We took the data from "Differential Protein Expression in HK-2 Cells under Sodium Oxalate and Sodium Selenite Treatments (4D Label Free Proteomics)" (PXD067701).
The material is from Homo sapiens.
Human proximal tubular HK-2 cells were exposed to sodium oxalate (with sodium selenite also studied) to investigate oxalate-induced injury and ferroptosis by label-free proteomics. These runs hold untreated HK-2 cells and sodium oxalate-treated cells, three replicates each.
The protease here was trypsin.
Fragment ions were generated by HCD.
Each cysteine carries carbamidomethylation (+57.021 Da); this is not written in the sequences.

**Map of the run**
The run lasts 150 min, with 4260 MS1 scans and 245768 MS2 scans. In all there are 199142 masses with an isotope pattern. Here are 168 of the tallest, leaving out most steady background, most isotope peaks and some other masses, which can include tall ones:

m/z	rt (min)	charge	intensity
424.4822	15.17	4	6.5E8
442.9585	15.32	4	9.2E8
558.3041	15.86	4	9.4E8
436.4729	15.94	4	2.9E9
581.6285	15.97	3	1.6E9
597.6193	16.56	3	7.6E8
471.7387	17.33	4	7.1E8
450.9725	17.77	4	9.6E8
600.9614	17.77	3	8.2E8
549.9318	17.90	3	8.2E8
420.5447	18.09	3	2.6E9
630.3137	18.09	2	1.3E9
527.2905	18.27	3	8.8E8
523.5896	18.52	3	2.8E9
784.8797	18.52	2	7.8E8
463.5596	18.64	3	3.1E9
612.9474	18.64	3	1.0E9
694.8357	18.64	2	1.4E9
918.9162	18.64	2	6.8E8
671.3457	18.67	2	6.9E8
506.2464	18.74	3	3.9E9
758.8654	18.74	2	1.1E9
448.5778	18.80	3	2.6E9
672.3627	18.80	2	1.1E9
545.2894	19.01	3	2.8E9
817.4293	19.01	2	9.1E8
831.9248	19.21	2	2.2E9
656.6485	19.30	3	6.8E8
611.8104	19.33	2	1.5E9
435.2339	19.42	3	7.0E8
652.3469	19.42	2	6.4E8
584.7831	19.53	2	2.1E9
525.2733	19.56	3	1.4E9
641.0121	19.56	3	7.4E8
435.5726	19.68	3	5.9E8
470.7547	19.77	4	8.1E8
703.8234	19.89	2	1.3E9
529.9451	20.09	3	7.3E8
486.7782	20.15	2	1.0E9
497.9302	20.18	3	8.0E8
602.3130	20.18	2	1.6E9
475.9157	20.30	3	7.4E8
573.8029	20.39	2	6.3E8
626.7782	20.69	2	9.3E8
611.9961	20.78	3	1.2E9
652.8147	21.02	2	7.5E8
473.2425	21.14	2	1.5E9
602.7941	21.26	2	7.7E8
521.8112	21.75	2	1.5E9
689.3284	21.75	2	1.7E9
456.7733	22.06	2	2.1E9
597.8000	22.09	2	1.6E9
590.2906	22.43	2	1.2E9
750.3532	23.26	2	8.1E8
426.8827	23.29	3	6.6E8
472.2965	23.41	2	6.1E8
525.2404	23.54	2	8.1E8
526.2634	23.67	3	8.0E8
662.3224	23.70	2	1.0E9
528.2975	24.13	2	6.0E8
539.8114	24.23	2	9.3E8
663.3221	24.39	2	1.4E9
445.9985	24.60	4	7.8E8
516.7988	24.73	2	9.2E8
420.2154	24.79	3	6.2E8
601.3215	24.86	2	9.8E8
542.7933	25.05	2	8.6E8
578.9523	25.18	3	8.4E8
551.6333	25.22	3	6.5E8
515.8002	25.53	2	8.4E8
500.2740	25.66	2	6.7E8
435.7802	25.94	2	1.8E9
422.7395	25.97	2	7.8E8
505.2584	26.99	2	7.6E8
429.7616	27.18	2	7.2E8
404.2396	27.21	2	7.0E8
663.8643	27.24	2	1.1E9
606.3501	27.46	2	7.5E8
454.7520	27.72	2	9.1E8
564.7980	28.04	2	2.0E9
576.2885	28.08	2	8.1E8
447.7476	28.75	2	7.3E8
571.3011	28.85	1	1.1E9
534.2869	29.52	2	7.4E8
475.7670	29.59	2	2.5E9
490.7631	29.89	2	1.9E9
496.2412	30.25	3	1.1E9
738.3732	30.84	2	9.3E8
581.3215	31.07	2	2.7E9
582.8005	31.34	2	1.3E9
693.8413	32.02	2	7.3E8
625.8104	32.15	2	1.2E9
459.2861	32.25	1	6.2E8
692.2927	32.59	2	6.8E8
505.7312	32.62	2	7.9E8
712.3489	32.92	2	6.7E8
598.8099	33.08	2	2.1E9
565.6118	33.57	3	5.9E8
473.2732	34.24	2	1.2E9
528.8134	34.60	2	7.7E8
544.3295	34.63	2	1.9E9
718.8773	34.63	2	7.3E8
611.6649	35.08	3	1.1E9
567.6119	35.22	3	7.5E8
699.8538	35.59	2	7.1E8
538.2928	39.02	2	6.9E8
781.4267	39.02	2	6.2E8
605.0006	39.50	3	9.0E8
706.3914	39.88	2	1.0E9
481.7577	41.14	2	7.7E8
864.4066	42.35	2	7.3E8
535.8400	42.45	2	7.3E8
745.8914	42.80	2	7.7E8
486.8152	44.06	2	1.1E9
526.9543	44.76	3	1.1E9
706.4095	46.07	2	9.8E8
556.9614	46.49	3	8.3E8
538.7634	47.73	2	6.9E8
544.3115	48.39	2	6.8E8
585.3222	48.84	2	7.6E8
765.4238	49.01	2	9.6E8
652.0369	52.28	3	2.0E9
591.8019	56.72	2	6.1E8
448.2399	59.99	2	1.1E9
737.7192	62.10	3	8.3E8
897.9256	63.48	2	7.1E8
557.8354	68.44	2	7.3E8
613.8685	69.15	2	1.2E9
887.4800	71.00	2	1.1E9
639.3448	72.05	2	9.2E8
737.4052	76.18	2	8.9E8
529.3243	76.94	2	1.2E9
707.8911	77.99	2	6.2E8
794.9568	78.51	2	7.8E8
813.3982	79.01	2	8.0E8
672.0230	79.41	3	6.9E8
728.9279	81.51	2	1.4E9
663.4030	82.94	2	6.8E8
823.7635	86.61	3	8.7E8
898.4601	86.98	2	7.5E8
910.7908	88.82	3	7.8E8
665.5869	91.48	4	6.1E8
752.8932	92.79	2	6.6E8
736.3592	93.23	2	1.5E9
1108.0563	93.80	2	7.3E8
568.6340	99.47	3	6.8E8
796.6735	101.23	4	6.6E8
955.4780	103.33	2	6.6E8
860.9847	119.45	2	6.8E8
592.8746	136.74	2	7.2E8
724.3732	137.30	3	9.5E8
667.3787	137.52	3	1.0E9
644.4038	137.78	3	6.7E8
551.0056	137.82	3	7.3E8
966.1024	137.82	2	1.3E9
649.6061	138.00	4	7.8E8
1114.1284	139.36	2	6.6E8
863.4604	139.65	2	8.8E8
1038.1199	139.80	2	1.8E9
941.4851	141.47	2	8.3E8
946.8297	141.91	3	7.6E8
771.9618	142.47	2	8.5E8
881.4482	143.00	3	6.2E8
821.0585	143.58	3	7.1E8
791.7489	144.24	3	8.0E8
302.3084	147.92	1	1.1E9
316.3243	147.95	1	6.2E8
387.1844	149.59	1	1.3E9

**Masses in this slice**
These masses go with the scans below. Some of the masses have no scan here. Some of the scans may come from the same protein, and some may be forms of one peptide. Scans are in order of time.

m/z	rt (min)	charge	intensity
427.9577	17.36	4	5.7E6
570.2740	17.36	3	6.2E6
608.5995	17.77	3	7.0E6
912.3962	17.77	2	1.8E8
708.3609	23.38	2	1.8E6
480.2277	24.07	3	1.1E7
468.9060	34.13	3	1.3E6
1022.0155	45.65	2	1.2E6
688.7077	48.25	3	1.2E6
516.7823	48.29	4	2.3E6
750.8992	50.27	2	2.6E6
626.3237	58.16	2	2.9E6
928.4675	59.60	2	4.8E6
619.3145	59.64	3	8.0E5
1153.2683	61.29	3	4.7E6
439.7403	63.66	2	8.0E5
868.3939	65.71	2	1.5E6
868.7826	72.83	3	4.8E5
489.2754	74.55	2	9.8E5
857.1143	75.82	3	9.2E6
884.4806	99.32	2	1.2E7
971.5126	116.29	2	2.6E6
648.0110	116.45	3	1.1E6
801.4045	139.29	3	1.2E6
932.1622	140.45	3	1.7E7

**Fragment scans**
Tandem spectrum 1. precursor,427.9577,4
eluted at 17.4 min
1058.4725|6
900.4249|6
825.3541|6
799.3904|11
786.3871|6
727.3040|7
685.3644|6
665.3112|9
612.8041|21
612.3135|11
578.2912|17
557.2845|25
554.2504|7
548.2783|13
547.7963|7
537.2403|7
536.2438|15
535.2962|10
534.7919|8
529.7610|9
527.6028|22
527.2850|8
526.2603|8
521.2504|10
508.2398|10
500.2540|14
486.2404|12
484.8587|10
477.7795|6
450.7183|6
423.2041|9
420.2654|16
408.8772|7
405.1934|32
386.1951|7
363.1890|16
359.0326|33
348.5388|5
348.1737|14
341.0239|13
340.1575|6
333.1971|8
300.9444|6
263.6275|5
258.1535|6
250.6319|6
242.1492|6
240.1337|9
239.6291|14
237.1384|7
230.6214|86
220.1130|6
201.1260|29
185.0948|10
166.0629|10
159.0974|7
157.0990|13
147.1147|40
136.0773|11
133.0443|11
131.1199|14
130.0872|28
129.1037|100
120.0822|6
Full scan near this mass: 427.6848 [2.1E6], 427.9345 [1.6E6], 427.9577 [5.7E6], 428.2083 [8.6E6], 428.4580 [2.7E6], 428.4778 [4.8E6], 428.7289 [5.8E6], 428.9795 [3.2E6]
Putative peptide: EVHGMPSANTHNTWK
Match probability: 99%
From: Stromal cell-derived factor 2-like protein 1 (SDF2L1, Q9HCN8)
Annotation: 147.1147 y1, 333.1971 y2, 548.2783 y4, 786.3871 y6, 900.4249 y7, 450.7183 y7^2, 486.2404 y8^2, 529.7610 y9^2, 578.2912 y10^2, 423.2041 b4, 554.2504 b5, 129.1037 y1-18, 130.0872 y1-17, 521.2504 y9-17^2, 348.1737 b3-18, 405.1934 b4-18, 536.2438 b5-18, 201.1260 a2

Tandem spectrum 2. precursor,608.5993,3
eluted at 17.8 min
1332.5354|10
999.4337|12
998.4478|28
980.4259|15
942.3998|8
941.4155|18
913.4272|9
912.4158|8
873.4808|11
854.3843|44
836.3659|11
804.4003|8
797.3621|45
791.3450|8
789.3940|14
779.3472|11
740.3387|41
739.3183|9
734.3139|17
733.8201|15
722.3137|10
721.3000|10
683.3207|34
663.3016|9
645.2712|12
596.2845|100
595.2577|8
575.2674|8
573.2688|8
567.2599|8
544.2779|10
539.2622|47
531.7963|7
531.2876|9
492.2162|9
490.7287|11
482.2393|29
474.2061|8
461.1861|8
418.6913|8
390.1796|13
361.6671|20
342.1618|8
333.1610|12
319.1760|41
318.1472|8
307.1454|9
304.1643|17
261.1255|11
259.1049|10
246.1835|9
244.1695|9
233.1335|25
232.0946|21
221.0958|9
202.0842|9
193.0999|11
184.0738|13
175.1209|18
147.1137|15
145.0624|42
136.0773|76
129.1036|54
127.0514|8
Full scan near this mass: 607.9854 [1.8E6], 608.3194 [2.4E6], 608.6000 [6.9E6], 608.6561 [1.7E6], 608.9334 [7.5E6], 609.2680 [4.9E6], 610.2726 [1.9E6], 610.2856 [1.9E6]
Putative peptide: SGSPYGGGYGSGGGSGGYGSR
Match probability: 99%
From: Heterogeneous nuclear ribonucleoprotein A3 (HNRNPA3, P51991)
Annotation: 175.1209 y1, 319.1760 y3, 482.2393 y4, 539.2622 y5, 596.2845 y6, 683.3207 y7, 342.1618 y7^2, 740.3387 y8, 797.3621 y9, 854.3843 y10, 941.4155 y11, 998.4478 y12, 145.0624 b2, 232.0946 b3, 492.2162 b5, 333.1610 y7-18^2, 361.6671 y8-18^2, 779.3472 y9-18, 390.1796 y9-18^2, 836.3659 y10-18, 418.6913 y10-18^2, 980.4259 y12-18, 739.3183 y17-18^2, 127.0514 b2-18, 474.2061 b5-18, 645.2712 b8-18, 184.0738 internal-GSG-18, 193.0999 internal-YG-28, 202.0842 internal-GSG, 221.0958 internal-YG, 259.1049 internal-GSGG, 261.1255 internal-PY, 318.1472 internal-PYG, 595.2577 internal-PYGGGY, 136.0773 Y immonium

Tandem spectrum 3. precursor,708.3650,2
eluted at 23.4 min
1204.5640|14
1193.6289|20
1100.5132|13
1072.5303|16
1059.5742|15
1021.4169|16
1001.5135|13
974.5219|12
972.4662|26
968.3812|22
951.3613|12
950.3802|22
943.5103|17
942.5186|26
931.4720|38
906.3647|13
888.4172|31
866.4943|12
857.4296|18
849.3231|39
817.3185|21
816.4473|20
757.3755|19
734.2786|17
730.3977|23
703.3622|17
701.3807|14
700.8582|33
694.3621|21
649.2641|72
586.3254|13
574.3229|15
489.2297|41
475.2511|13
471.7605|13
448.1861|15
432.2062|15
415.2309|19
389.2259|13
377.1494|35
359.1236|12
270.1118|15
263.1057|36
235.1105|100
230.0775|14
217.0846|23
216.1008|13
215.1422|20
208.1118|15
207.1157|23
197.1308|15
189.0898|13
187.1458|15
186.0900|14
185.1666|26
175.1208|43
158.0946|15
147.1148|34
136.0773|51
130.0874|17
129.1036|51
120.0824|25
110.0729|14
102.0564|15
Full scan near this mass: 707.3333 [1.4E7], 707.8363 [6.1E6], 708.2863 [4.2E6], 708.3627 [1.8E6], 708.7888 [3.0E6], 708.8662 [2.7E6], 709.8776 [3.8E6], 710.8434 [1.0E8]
Putative peptide: LTEAIMHDCVVK
Match probability: 85%
From: Eukaryotic translation initiation factor 4 gamma 1 (EIF4G1, Q04637) (or a close relative)
Annotation: 147.1148 y1, 757.3755 y6, 888.4172 y7, 215.1422 b2, 129.1036 y1-18, 130.0874 y1-17, 197.1308 b2-18, 187.1458 a2, 102.0564 E immonium, 110.0729 H immonium

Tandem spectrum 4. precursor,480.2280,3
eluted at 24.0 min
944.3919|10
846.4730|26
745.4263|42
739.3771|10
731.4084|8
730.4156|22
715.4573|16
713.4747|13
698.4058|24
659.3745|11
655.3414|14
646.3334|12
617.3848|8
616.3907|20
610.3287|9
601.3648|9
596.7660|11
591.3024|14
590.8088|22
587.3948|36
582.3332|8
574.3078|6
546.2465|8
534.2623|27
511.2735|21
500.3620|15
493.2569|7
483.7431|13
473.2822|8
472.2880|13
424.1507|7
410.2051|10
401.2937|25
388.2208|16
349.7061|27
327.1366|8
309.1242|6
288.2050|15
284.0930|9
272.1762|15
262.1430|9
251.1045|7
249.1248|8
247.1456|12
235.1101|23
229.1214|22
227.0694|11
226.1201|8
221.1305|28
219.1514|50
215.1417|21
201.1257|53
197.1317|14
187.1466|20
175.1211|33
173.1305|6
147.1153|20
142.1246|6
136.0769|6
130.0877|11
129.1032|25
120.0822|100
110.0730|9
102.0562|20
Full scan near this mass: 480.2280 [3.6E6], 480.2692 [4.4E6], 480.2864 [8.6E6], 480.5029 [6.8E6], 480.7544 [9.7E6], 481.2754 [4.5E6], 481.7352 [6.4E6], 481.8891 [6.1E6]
Putative peptide: FVTFDDHDTVDK
Match probability: 80%
From: Heterogeneous nuclear ribonucleoprotein A3 (HNRNPA3, P51991), if the peptide is right
Annotation: 147.1153 y1, 262.1430 y2, 944.3919 y8, 546.2465 y9^2, 596.7660 y10^2, 247.1456 b2, 129.1032 y1-18, 130.0877 y1-17, 219.1514 a2, 110.0730 H immonium, 120.0822 F immonium

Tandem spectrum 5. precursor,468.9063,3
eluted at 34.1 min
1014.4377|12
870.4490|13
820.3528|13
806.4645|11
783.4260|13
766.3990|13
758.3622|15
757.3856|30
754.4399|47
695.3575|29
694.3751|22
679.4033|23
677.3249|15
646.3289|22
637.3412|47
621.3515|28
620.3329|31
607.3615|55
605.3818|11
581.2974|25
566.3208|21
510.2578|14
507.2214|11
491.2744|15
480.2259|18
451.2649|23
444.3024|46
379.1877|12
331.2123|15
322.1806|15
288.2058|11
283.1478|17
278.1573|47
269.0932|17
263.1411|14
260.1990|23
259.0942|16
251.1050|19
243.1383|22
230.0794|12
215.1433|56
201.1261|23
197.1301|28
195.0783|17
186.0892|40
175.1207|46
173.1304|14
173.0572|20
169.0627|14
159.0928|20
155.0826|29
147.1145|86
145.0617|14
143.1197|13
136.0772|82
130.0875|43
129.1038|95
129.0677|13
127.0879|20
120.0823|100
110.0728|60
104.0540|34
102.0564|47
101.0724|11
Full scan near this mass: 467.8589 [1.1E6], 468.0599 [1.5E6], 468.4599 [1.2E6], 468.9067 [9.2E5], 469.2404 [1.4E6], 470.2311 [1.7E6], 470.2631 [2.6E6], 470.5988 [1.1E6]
Putative peptide: IEEYLHLNDMK
Match probability: 99%
From: Eukaryotic translation initiation factor 4 gamma 1 (EIF4G1, Q04637)
Annotation: 147.1145 y1, 278.1573 y2, 507.2214 y4, 757.3856 y6, 379.1877 y6^2, 870.4490 y7, 243.1383 b2, 129.1038 y1-18, 130.0875 y1-17, 215.1433 a2, 480.2259 internal-HLND, 102.0564 E immonium, 104.0540 M immonium, 110.0728 H immonium, 136.0772 Y immonium

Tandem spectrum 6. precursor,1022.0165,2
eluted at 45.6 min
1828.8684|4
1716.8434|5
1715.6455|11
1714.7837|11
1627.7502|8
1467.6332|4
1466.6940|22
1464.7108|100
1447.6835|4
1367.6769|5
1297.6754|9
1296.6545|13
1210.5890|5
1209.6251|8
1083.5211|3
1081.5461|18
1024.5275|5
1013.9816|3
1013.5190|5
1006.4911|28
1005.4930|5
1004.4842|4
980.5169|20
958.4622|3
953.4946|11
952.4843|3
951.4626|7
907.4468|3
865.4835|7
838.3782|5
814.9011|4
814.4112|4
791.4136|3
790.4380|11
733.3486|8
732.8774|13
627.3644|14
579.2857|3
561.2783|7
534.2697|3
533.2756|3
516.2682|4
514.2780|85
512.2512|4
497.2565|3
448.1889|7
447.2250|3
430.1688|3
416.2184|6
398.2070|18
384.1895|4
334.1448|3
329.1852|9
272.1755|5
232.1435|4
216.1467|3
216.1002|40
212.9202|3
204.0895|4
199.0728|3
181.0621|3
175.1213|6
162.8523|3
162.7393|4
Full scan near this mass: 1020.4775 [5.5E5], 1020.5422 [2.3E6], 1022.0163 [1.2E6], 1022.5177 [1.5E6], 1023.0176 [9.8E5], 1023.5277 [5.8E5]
Putative peptide: SQISYPASQGAYYIPGQGR
Match probability: 99%
From: Eukaryotic translation initiation factor 4 gamma 1 (EIF4G1, Q04637)
Annotation: 175.1213 y1, 232.1435 y2, 514.2780 y5, 627.3644 y6, 790.4380 y7, 953.4946 y8, 1024.5275 y9, 1081.5461 y10, 1209.6251 y11, 1296.6545 y12, 1367.6769 y13, 1464.7108 y14, 732.8774 y14^2, 814.4112 y15^2, 216.1002 b2, 329.1852 b3, 416.2184 b4, 579.2857 b5, 497.2565 y5-17, 1447.6835 y14-17, 199.0728 b2-17, 398.2070 b4-18, 561.2783 b5-18, 384.1895 internal-PASQ, 512.2512 internal-PASQGA

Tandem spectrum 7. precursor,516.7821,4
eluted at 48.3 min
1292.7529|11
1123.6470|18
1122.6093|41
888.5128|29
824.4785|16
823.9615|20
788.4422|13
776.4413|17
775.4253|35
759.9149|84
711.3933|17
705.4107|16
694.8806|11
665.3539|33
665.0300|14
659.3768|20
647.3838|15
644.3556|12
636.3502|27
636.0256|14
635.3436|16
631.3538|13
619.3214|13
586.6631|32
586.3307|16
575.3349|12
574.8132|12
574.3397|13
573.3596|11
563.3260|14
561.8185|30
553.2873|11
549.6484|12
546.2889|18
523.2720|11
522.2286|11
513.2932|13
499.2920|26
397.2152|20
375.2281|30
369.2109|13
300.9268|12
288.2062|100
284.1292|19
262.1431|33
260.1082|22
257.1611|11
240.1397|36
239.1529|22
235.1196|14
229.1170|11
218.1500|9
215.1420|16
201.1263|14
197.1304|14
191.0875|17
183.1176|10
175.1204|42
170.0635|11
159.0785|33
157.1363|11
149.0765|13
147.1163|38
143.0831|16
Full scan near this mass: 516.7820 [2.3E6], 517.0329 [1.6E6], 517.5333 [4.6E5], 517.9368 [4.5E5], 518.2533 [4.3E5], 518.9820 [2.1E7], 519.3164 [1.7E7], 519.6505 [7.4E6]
Putative peptide: ASMQKPEGLPHISDVVLDK
Match probability: 99%
From: Eukaryotic translation initiation factor 4 gamma 1 (EIF4G1, Q04637)
Annotation: 147.1163 y1, 262.1431 y2, 375.2281 y3, 573.3596 y5, 775.4253 y7, 888.5128 y8, 513.2932 y9^2, 1122.6093 y10, 561.8185 y10^2, 1292.7529 y12, 711.3933 y13^2, 759.9149 y14^2, 823.9615 y15^2, 549.6484 y15^3, 636.0256 y17^3, 665.0300 y18^3, 159.0785 b2, 636.3502 b12-18^2, 284.1292 internal-PEG, 397.2152 internal-PEGL

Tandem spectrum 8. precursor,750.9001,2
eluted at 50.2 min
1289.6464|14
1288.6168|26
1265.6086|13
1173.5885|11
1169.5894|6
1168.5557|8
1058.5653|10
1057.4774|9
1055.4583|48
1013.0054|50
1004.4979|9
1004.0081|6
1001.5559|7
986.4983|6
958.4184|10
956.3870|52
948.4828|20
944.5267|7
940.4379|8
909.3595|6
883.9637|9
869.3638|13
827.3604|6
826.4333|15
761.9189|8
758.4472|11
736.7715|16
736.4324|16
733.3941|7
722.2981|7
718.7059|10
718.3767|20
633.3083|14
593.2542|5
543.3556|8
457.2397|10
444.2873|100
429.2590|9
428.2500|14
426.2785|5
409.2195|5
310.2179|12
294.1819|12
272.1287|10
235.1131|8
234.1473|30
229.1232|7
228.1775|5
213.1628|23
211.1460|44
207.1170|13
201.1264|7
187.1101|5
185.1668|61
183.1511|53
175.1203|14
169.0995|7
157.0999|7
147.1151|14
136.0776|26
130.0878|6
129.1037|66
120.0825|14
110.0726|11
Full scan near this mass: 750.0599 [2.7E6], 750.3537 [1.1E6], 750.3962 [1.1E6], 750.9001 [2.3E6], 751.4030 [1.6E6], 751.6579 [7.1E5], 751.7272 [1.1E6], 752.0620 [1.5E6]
Putative peptide: LVDDGGWNTVPISK
Match probability: 99%
From: Eukaryotic translation initiation factor 4 gamma 1 (EIF4G1, Q04637)
Annotation: 147.1151 y1, 234.1473 y2, 444.2873 y4, 543.3556 y5, 758.4472 y7, 944.5267 y8, 1001.5559 y9, 1058.5653 y10, 1173.5885 y11, 1288.6168 y12, 213.1628 b2, 958.4184 b9, 1057.4774 b10, 129.1037 y1-18, 130.0878 y1-17, 426.2785 y4-18, 940.4379 b9-18, 185.1668 a2, 310.2179 internal-VPI

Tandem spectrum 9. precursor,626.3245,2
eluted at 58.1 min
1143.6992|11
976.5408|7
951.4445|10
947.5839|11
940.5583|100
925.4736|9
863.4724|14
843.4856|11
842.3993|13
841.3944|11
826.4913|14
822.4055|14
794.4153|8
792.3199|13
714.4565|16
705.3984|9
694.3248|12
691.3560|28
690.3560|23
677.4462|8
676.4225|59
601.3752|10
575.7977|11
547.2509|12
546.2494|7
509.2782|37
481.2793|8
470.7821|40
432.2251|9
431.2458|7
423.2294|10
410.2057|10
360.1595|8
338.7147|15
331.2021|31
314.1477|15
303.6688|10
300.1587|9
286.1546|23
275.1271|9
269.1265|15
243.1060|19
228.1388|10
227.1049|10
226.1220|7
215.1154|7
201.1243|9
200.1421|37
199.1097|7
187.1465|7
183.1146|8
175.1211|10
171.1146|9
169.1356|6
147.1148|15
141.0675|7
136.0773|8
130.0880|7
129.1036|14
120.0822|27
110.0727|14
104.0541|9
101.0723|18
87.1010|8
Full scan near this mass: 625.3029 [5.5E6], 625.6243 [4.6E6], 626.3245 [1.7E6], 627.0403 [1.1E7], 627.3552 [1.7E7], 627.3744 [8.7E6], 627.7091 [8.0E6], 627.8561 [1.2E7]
Putative peptide: TPQMFQQLMK
Match probability: 80%
From: Eukaryotic translation initiation factor 4 gamma 1 (EIF4G1, Q04637), if the peptide is right
Annotation: 147.1148 y1, 925.4736 y7, 575.7977 y9^2, 199.1097 b2, 129.1036 y1-18, 130.0880 y1-17, 171.1146 a2, 101.0723 Q immonium, 104.0541 M immonium, 120.0822 F immonium

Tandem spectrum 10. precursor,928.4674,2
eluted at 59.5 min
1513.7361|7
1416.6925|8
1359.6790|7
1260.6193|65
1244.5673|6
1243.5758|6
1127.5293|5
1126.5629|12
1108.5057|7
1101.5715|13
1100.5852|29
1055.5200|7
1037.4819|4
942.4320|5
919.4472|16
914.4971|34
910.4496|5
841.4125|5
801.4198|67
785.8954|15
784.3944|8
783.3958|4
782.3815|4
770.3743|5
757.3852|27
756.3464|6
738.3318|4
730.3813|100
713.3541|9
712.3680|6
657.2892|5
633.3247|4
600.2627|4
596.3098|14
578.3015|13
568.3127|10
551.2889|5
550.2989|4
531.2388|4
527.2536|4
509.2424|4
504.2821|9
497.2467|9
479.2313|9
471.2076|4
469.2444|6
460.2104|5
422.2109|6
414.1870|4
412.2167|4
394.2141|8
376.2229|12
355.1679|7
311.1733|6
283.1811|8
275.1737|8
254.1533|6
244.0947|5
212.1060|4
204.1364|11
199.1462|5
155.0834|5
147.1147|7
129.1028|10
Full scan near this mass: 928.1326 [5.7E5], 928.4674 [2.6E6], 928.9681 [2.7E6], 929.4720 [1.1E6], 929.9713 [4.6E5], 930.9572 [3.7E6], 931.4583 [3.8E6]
Putative peptide: VGEGPGVCWLAPEQTAGK
Match probability: 99%
From: Aminopeptidase B (RNPEP, Q9H4A4)
Annotation: 147.1147 y1, 204.1364 y2, 275.1737 y3, 376.2229 y4, 504.2821 y5, 633.3247 y6, 730.3813 y7, 801.4198 y8, 914.4971 y9, 1100.5852 y10, 1260.6193 y11, 1359.6790 y12, 1416.6925 y13, 757.3852 y14^2, 785.8954 y15^2, 497.2467 b6, 596.3098 b7, 756.3464 b8, 942.4320 b9, 1055.5200 b10, 712.3680 y7-18, 713.3541 y7-17, 784.3944 y8-17, 1243.5758 y11-17, 841.4125 y16-18^2, 422.2109 b5-18, 479.2313 b6-18, 578.3015 b7-18, 738.3318 b8-18, 129.1028 a2, 469.2444 a6, 568.3127 a7, 919.4472 precursor-18^2, 155.0834 internal-GP, 212.1060 internal-GPG, 244.0947 internal-GEG, 254.1533 internal-PGV, 311.1733 internal-GPGV, 355.1679 internal-PEQ, 414.1870 internal-PGVC, 527.2536 internal-PEQTA, 600.2627 internal-PGVCW

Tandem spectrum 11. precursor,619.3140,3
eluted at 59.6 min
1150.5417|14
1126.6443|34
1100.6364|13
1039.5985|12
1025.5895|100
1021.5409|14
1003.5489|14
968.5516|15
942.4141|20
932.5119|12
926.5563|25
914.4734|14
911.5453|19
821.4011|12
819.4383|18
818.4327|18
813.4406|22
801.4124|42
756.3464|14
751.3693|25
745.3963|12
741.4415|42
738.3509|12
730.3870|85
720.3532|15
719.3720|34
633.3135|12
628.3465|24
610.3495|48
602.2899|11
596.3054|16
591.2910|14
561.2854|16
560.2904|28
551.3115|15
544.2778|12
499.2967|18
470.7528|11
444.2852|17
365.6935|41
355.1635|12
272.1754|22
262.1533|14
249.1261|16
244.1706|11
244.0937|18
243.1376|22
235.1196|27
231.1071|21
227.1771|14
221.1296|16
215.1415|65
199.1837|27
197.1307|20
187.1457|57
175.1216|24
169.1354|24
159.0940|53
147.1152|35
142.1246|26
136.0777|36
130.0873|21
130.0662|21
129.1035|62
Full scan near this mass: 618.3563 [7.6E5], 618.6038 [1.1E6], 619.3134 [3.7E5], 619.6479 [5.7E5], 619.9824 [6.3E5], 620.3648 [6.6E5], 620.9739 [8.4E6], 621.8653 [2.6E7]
The same neutral mass as scan 10, at another charge and at about the same time. The peaks in common include that scan's b7, b8, b9, y1, y6, y7 and y8.
Putative peptide: VGEGPGVCWLAPEQTAGK
Match probability: 90%
From: Aminopeptidase B (RNPEP, Q9H4A4)
Annotation: 147.1152 y1, 633.3135 y6, 730.3870 y7, 365.6935 y7^2, 801.4124 y8, 596.3054 b7, 756.3464 b8, 942.4141 b9, 130.0873 y1-17, 129.1035 a2, 244.0937 internal-GEG, 355.1635 internal-PEQ, 159.0940 W immonium

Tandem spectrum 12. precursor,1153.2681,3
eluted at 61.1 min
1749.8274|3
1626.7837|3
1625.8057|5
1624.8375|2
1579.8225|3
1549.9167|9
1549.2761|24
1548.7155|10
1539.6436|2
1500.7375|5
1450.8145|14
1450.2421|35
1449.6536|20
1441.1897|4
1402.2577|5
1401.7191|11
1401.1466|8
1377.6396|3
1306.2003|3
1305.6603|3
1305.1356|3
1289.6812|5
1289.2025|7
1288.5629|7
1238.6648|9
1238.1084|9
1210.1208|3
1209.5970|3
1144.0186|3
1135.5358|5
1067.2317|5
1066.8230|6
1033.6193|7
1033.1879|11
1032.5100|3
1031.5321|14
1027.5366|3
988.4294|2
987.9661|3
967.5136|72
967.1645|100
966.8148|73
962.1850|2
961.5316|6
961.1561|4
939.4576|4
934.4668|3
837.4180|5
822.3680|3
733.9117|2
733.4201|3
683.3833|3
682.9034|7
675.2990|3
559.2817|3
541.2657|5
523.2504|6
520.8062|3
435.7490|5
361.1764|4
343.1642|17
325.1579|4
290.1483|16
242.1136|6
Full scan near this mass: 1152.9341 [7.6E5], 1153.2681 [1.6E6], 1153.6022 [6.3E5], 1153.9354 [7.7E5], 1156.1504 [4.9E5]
Putative peptide: TASTPTPPQTGGGLEPQAN[Deamidated]GETPQVAVIVRPDDR
Match probability: 45%
Lower-ranked matches: TASTPTPPQ[Deamidated]TGGGLEPQANGETPQVAVIVRPDDR (prob. 15%); TASTPTPPQTGGGLEPQANGETPQ[Deamidated]VAVIVRPDDR (prob. 10%)
Localization is not certain.
From: Eukaryotic translation initiation factor 4 gamma 1 (EIF4G1, Q04637), if the peptide is right
Annotation for the first candidate: 290.1483 y2, 435.7490 y7^2, 520.8062 y9^2, 682.9034 y12^2, 733.4201 y13^2, 1210.1208 y23^2, 1401.7191 y27^2, 1450.2421 y28^2, 1500.7375 y29^2, 1549.2761 y30^2, 361.1764 b4, 559.2817 b6, 242.1136 b3-18, 343.1642 b4-18, 541.2657 b6-18, 1135.5358 b13-18

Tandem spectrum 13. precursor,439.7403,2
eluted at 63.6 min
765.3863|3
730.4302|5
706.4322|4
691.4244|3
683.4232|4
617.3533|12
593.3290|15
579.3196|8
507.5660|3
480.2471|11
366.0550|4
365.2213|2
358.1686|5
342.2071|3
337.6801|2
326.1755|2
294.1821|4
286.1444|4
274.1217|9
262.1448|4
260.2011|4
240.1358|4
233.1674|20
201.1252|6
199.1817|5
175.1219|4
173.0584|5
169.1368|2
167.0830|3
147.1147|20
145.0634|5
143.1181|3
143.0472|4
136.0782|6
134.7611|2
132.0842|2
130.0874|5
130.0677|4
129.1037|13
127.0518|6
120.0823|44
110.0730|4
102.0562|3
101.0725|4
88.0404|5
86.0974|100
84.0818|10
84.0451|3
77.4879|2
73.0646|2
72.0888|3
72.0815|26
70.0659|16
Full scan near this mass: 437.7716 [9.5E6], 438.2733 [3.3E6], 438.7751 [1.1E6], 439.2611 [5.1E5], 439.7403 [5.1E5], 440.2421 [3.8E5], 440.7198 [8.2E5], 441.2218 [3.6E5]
Putative peptide: GDLLDAFK
Match probability: 99%
From: Eukaryotic translation initiation factor 4 gamma 1 (EIF4G1, Q04637)
Annotation: 147.1147 y1, 294.1821 y2, 365.2213 y3, 480.2471 y4, 593.3290 y5, 706.4322 y6, 173.0584 b2, 286.1444 b3, 129.1037 y1-18, 130.0874 y1-17, 145.0634 a2, 342.2071 internal-DLL, 84.0818 K-17 immonium, 86.0974 L/I immonium, 88.0404 D immonium, 120.0823 F immonium

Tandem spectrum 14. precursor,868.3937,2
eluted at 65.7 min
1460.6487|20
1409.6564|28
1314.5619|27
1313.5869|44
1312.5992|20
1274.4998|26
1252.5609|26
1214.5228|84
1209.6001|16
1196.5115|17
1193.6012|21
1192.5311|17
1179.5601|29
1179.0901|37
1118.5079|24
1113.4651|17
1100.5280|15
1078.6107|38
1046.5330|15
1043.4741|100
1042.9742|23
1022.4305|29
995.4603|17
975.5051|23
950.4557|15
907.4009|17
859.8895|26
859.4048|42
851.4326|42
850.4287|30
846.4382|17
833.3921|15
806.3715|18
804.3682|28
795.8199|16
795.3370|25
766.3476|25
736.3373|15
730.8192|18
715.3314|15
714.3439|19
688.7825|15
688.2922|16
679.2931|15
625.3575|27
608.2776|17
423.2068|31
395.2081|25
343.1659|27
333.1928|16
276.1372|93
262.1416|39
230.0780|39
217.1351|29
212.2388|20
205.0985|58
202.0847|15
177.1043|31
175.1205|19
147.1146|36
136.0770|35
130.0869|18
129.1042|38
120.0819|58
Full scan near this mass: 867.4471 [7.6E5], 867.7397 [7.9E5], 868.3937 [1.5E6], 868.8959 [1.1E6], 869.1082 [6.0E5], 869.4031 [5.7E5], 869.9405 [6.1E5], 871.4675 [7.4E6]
Putative peptide: GFAFVTFDDHDTVDK with a sodium ion in place of a proton (+21.982 Da) (unlocalised)
Match probability: 90%
From: Heterogeneous nuclear ribonucleoprotein A3 (HNRNPA3, P51991)
Annotation: 147.1146 y1, 262.1416 y2, 714.3439 y6, 1113.4651 y9, 1214.5228 y10, 1313.5869 y11, 1460.6487 y12, 730.8192 y12^2, 766.3476 y13^2, 205.0985 b2, 276.1372 b3, 423.2068 b4, 907.4009 b8, 1022.4305 b9, 1274.4998 b11, 688.2922 b12^2, 795.3370 b14^2, 129.1042 y1-18, 130.0869 y1-17, 1196.5115 y10-18, 679.2931 b12-18^2, 177.1043 a2, 859.8895 precursor-17^2, 120.0819 F immonium

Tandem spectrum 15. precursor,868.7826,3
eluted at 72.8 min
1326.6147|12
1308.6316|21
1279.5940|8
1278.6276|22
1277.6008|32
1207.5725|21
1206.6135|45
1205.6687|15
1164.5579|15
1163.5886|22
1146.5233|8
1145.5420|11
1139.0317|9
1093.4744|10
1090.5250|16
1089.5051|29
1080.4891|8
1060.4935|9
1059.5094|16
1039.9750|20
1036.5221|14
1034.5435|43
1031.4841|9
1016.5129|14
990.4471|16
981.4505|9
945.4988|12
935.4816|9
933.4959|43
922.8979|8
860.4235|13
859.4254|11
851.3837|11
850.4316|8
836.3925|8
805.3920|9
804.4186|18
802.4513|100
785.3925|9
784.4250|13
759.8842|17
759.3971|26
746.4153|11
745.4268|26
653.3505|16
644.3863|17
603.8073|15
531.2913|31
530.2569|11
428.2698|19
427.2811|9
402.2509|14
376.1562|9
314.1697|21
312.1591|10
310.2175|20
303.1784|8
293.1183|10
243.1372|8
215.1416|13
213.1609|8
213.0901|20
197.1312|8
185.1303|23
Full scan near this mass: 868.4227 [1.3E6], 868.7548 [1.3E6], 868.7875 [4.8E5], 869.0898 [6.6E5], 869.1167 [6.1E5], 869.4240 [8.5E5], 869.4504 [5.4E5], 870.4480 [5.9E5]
Putative peptide: LTLVVVEDDDQGKEQEHTFVFR
Match probability: 90%
From: Band 4.1-like protein 5 (EPB41L5, Q9HCM4)
Annotation: 935.4816 y7, 990.4471 y16^2, 1039.9750 y17^2, 1089.5051 y18^2, 1139.0317 y19^2, 215.1416 b2, 981.4505 y16-18^2, 1080.4891 y18-18^2, 197.1312 b2-18, 310.2175 b3-18, 1206.6135 b21-18^2

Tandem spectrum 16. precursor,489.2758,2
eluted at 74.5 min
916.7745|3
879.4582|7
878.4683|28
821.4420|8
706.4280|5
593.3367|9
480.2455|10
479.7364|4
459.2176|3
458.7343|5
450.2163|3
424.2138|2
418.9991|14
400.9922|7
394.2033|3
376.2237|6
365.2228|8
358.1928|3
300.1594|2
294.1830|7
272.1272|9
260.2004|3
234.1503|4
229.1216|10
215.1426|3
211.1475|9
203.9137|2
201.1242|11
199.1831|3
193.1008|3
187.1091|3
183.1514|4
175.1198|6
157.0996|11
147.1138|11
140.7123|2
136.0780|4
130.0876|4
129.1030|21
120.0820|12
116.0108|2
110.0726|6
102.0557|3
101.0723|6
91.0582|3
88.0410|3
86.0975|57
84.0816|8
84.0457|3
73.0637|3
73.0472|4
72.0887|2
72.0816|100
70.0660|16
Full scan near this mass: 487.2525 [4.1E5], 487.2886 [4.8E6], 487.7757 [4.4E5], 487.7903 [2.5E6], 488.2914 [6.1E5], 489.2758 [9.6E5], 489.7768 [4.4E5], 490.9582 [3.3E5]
Against scan 13, this peptide measures about 99.07 Da heavier. The peaks in common include that scan's y1, y2, y3, y4, y5 and y6. Shifted by that mass: that scan's b2 to 272.1272 (b3 here).
Putative peptide: VGDLLDAFK
Match probability: 99%
From: Eukaryotic translation initiation factor 4 gamma 1 (EIF4G1, Q04637)
Annotation: 147.1138 y1, 294.1830 y2, 365.2228 y3, 480.2455 y4, 593.3367 y5, 706.4280 y6, 821.4420 y7, 878.4683 y8, 157.0996 b2, 272.1272 b3, 130.0876 y1-17, 129.1030 a2, 201.1242 internal-DL-28, 229.1216 internal-DL, 300.1594 internal-LDA, 72.0816 V immonium, 84.0816 K-17 immonium, 86.0975 L/I immonium, 88.0410 D immonium, 120.0820 F immonium

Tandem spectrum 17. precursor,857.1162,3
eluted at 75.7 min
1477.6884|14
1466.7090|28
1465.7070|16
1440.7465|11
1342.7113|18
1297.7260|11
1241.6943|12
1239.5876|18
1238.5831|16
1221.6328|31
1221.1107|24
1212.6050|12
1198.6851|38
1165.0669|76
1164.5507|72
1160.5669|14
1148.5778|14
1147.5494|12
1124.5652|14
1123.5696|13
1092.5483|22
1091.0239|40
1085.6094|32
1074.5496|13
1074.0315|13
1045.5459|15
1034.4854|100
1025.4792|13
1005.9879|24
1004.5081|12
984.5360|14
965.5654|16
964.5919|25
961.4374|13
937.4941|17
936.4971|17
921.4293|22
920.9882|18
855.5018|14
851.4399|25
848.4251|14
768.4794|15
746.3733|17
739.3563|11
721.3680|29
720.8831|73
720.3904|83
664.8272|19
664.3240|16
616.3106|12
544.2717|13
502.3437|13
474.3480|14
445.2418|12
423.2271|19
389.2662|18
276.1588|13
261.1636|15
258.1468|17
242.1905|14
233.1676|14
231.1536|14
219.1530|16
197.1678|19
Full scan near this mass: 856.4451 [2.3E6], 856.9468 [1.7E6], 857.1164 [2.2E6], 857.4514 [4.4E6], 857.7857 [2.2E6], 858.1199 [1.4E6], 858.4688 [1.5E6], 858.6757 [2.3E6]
Putative peptide: KLFIGGLSFETTDDSLREHFEK
Match probability: 90%
From: Heterogeneous nuclear ribonucleoprotein A3 (HNRNPA3, P51991)
Annotation: 276.1588 y2, 423.2271 y3, 1045.5459 y8, 1160.5669 y9, 1477.6884 y12, 739.3563 y12^2, 1005.9879 y17^2, 1034.4854 y18^2, 1091.0239 y19^2, 1164.5507 y20^2, 1221.1107 y21^2, 242.1905 b2, 502.3437 b4, 1074.0315 b19^2, 258.1468 y2-18, 1025.4792 y18-18^2, 1212.6050 y21-17^2, 474.3480 a4, 851.4399 precursor-17^3

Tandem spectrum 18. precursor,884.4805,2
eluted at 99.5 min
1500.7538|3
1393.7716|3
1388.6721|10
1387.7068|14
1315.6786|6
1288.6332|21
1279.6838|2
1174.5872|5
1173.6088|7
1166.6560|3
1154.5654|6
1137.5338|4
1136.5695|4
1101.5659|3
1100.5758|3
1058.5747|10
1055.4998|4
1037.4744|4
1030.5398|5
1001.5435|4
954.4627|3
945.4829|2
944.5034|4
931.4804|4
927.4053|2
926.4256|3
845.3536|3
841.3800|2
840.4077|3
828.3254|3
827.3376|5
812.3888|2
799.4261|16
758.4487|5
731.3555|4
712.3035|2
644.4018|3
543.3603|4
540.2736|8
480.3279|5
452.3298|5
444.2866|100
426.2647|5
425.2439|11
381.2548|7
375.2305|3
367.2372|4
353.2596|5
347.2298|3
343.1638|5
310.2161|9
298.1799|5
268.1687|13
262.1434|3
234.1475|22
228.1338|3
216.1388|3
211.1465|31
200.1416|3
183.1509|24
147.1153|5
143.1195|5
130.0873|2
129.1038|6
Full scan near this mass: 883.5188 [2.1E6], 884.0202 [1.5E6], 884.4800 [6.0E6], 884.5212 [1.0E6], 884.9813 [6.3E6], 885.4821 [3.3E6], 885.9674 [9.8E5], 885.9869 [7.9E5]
Relative to scan 8, the neutral mass is about 267.16 Da heavier. The peaks in common include scan 8's y2, y4, y5, y7, y9, y10, y11 and y12. Shifted by that mass: that scan's b2 to 480.3279 (b5 here).
Putative peptide: GLPLVDDGGWNTVPISK
Match probability: 99%
From: Eukaryotic translation initiation factor 4 gamma 1 (EIF4G1, Q04637)
Annotation: 147.1153 y1, 234.1475 y2, 347.2298 y3, 444.2866 y4, 543.3603 y5, 644.4018 y6, 758.4487 y7, 1001.5435 y9, 1058.5747 y10, 1173.6088 y11, 1288.6332 y12, 1387.7068 y13, 1500.7538 y14, 799.4261 y15^2, 268.1687 b3, 381.2548 b4, 480.3279 b5, 129.1038 y1-18, 130.0873 y1-17, 216.1388 y2-18, 426.2647 y4-18, 143.1195 a2, 353.2596 a4, 452.3298 a5, 183.1509 internal-LP-28, 211.1465 internal-LP, 298.1799 internal-TVP, 310.2161 internal-PLV, 425.2439 internal-PLVD, 540.2736 internal-PLVDD

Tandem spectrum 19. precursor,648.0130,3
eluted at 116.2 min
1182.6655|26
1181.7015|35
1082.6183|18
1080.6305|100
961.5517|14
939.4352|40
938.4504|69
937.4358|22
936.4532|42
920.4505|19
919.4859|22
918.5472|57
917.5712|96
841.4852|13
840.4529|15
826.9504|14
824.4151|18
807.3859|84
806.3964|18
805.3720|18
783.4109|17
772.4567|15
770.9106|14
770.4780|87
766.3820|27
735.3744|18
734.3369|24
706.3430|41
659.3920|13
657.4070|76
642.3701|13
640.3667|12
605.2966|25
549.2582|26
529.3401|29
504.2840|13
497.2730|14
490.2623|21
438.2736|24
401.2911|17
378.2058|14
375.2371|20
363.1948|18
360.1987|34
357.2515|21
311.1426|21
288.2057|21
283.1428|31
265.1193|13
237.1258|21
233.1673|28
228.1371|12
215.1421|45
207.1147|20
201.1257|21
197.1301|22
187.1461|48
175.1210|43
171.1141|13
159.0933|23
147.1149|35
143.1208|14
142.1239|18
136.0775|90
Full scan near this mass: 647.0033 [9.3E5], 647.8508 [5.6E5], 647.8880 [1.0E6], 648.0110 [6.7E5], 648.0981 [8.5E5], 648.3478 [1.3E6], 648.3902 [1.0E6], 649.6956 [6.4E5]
Putative peptide: K[Carbamyl]LFIGGLSFETTDDSLR
Match probability: 70%
Lower-ranked matches: [Carbamyl]-KLFIGGLSFETTDDSLR (prob. 15%)
Localization is not certain.
From: Heterogeneous nuclear ribonucleoprotein A3 (HNRNPA3, P51991)
Annotation for the first candidate: 175.1210 y1, 288.2057 y2, 375.2371 y3, 490.2623 y4, 605.2966 y5, 706.3430 y6, 807.3859 y7, 659.3920 b6, 772.4567 b7, 237.1258 y4-17^2, 642.3701 b6-17, 841.4852 b8-18

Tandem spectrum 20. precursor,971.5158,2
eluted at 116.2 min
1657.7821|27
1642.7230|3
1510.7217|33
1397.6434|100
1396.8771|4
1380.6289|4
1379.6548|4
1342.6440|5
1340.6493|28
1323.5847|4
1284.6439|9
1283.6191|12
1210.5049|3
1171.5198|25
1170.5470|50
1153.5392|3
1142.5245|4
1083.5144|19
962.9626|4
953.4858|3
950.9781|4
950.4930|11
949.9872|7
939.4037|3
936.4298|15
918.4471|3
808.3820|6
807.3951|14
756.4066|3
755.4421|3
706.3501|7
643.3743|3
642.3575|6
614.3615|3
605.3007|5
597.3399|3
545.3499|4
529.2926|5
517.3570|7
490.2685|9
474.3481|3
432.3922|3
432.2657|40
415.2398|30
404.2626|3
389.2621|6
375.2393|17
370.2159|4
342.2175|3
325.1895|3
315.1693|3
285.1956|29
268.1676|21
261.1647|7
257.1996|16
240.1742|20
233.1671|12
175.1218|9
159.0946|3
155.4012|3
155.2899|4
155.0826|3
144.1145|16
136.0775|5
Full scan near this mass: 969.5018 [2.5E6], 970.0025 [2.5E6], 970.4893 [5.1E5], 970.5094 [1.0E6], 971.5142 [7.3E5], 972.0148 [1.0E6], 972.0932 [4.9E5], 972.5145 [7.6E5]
Putative peptide: K[Carbamyl]LFIGGLSFETTDDSLR
Match probability: 85%
From: Heterogeneous nuclear ribonucleoprotein A3 (HNRNPA3, P51991)
Annotation: 175.1218 y1, 375.2393 y3, 490.2685 y4, 605.3007 y5, 706.3501 y6, 807.3951 y7, 936.4298 y8, 1083.5144 y9, 1170.5470 y10, 1283.6191 y11, 1340.6493 y12, 1397.6434 y13, 1510.7217 y14, 1657.7821 y15, 285.1956 b2, 432.2657 b3, 545.3499 b4, 1379.6548 y13-18, 1380.6289 y13-17, 268.1676 b2-17, 415.2398 b3-17, 642.3575 b6-17, 755.4421 b7-17, 144.1145 a1, 257.1996 a2, 404.2626 a3, 517.3570 a4, 233.1671 internal-LF-28, 261.1647 internal-LF, 315.1693 internal-GGLS

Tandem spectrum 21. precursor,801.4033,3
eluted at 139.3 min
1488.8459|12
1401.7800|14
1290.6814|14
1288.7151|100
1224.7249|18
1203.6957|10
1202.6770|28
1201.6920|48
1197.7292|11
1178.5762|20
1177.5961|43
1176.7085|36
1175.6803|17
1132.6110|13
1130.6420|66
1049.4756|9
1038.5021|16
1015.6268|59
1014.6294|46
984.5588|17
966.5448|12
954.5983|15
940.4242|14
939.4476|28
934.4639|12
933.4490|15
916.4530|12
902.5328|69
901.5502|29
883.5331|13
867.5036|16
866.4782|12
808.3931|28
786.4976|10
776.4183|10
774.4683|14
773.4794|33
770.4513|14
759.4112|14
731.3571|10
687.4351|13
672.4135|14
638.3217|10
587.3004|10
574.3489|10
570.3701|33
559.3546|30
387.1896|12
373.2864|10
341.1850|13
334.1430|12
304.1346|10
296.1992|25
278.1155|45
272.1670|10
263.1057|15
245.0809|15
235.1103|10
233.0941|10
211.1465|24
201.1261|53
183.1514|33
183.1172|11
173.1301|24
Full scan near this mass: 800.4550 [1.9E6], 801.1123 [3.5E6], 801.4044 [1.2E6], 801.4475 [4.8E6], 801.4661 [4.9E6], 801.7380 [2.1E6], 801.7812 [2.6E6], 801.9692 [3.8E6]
Putative peptide: YSALIEVPDGFTAVMSASTWEK
Match probability: 60%
From: Aminopeptidase B (RNPEP, Q9H4A4), if the peptide is right
Annotation: 808.3931 y7, 1038.5021 y9, 776.4183 b7, 233.0941 b2-18, 304.1346 b3-18

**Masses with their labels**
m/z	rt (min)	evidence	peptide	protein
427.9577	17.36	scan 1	EVHGMPSANTHNTWK	SDF2L1
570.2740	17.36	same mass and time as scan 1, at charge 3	EVHGMPSANTHNTWK	SDF2L1
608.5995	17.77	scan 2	SGSPYGGGYGSGGGSGGYGSR	HNRNPA3
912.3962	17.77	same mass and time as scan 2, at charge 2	SGSPYGGGYGSGGGSGGYGSR	HNRNPA3
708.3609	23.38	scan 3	LTEAIMHDCVVK	EIF4G1 (or a close relative)
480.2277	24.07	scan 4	FVTFDDHDTVDK (uncertain)	HNRNPA3, if the peptide is right
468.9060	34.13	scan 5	IEEYLHLNDMK	EIF4G1
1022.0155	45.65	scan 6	SQISYPASQGAYYIPGQGR	EIF4G1
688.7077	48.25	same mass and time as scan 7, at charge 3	ASMQKPEGLPHISDVVLDK	EIF4G1
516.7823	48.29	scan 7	ASMQKPEGLPHISDVVLDK	EIF4G1
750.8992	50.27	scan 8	LVDDGGWNTVPISK	EIF4G1
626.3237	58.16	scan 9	TPQMFQQLMK (uncertain)	EIF4G1, if the peptide is right
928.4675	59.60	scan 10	VGEGPGVCWLAPEQTAGK	RNPEP
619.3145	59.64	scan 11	VGEGPGVCWLAPEQTAGK	RNPEP
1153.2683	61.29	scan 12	TASTPTPPQTGGGLEPQAN[Deamidated]GETPQVAVIVRPDDR (only a guess)	EIF4G1, if the peptide is right
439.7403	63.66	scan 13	GDLLDAFK	EIF4G1
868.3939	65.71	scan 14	GFAFVTFDDHDTVDK with a sodium ion in place of a proton (+21.982 Da); the site is not settled	HNRNPA3
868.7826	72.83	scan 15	LTLVVVEDDDQGKEQEHTFVFR	EPB41L5
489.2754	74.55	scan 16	VGDLLDAFK	EIF4G1
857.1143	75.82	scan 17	KLFIGGLSFETTDDSLREHFEK	HNRNPA3
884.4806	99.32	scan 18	GLPLVDDGGWNTVPISK	EIF4G1
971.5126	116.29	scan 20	K[Carbamyl]LFIGGLSFETTDDSLR	HNRNPA3
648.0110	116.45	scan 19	K[Carbamyl]LFIGGLSFETTDDSLR (site uncertain)	HNRNPA3
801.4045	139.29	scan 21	YSALIEVPDGFTAVMSASTWEK (uncertain)	RNPEP, if the peptide is right
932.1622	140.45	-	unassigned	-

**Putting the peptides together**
- Scans 2, 14, 17, 19 and 20: 4 peptides of Heterogeneous nuclear ribonucleoprotein A3 (HNRNPA3, P51991). These scans cover residues 36-57, 168-182 and 356-376 of its 378 residues. Scan 4 may belong here too.
- Scans 3, 5, 6, 7, 8, 13, 16 and 18: 8 peptides of Eukaryotic translation initiation factor 4 gamma 1 (EIF4G1, Q04637). These scans cover residues 92-110, 527-535, 625-643, 911-922, 1043-1059 and 1250-1260 of its 1599 residues. 1 of the peptides could also come from a close relative. Scans 9 and 12 may belong here too.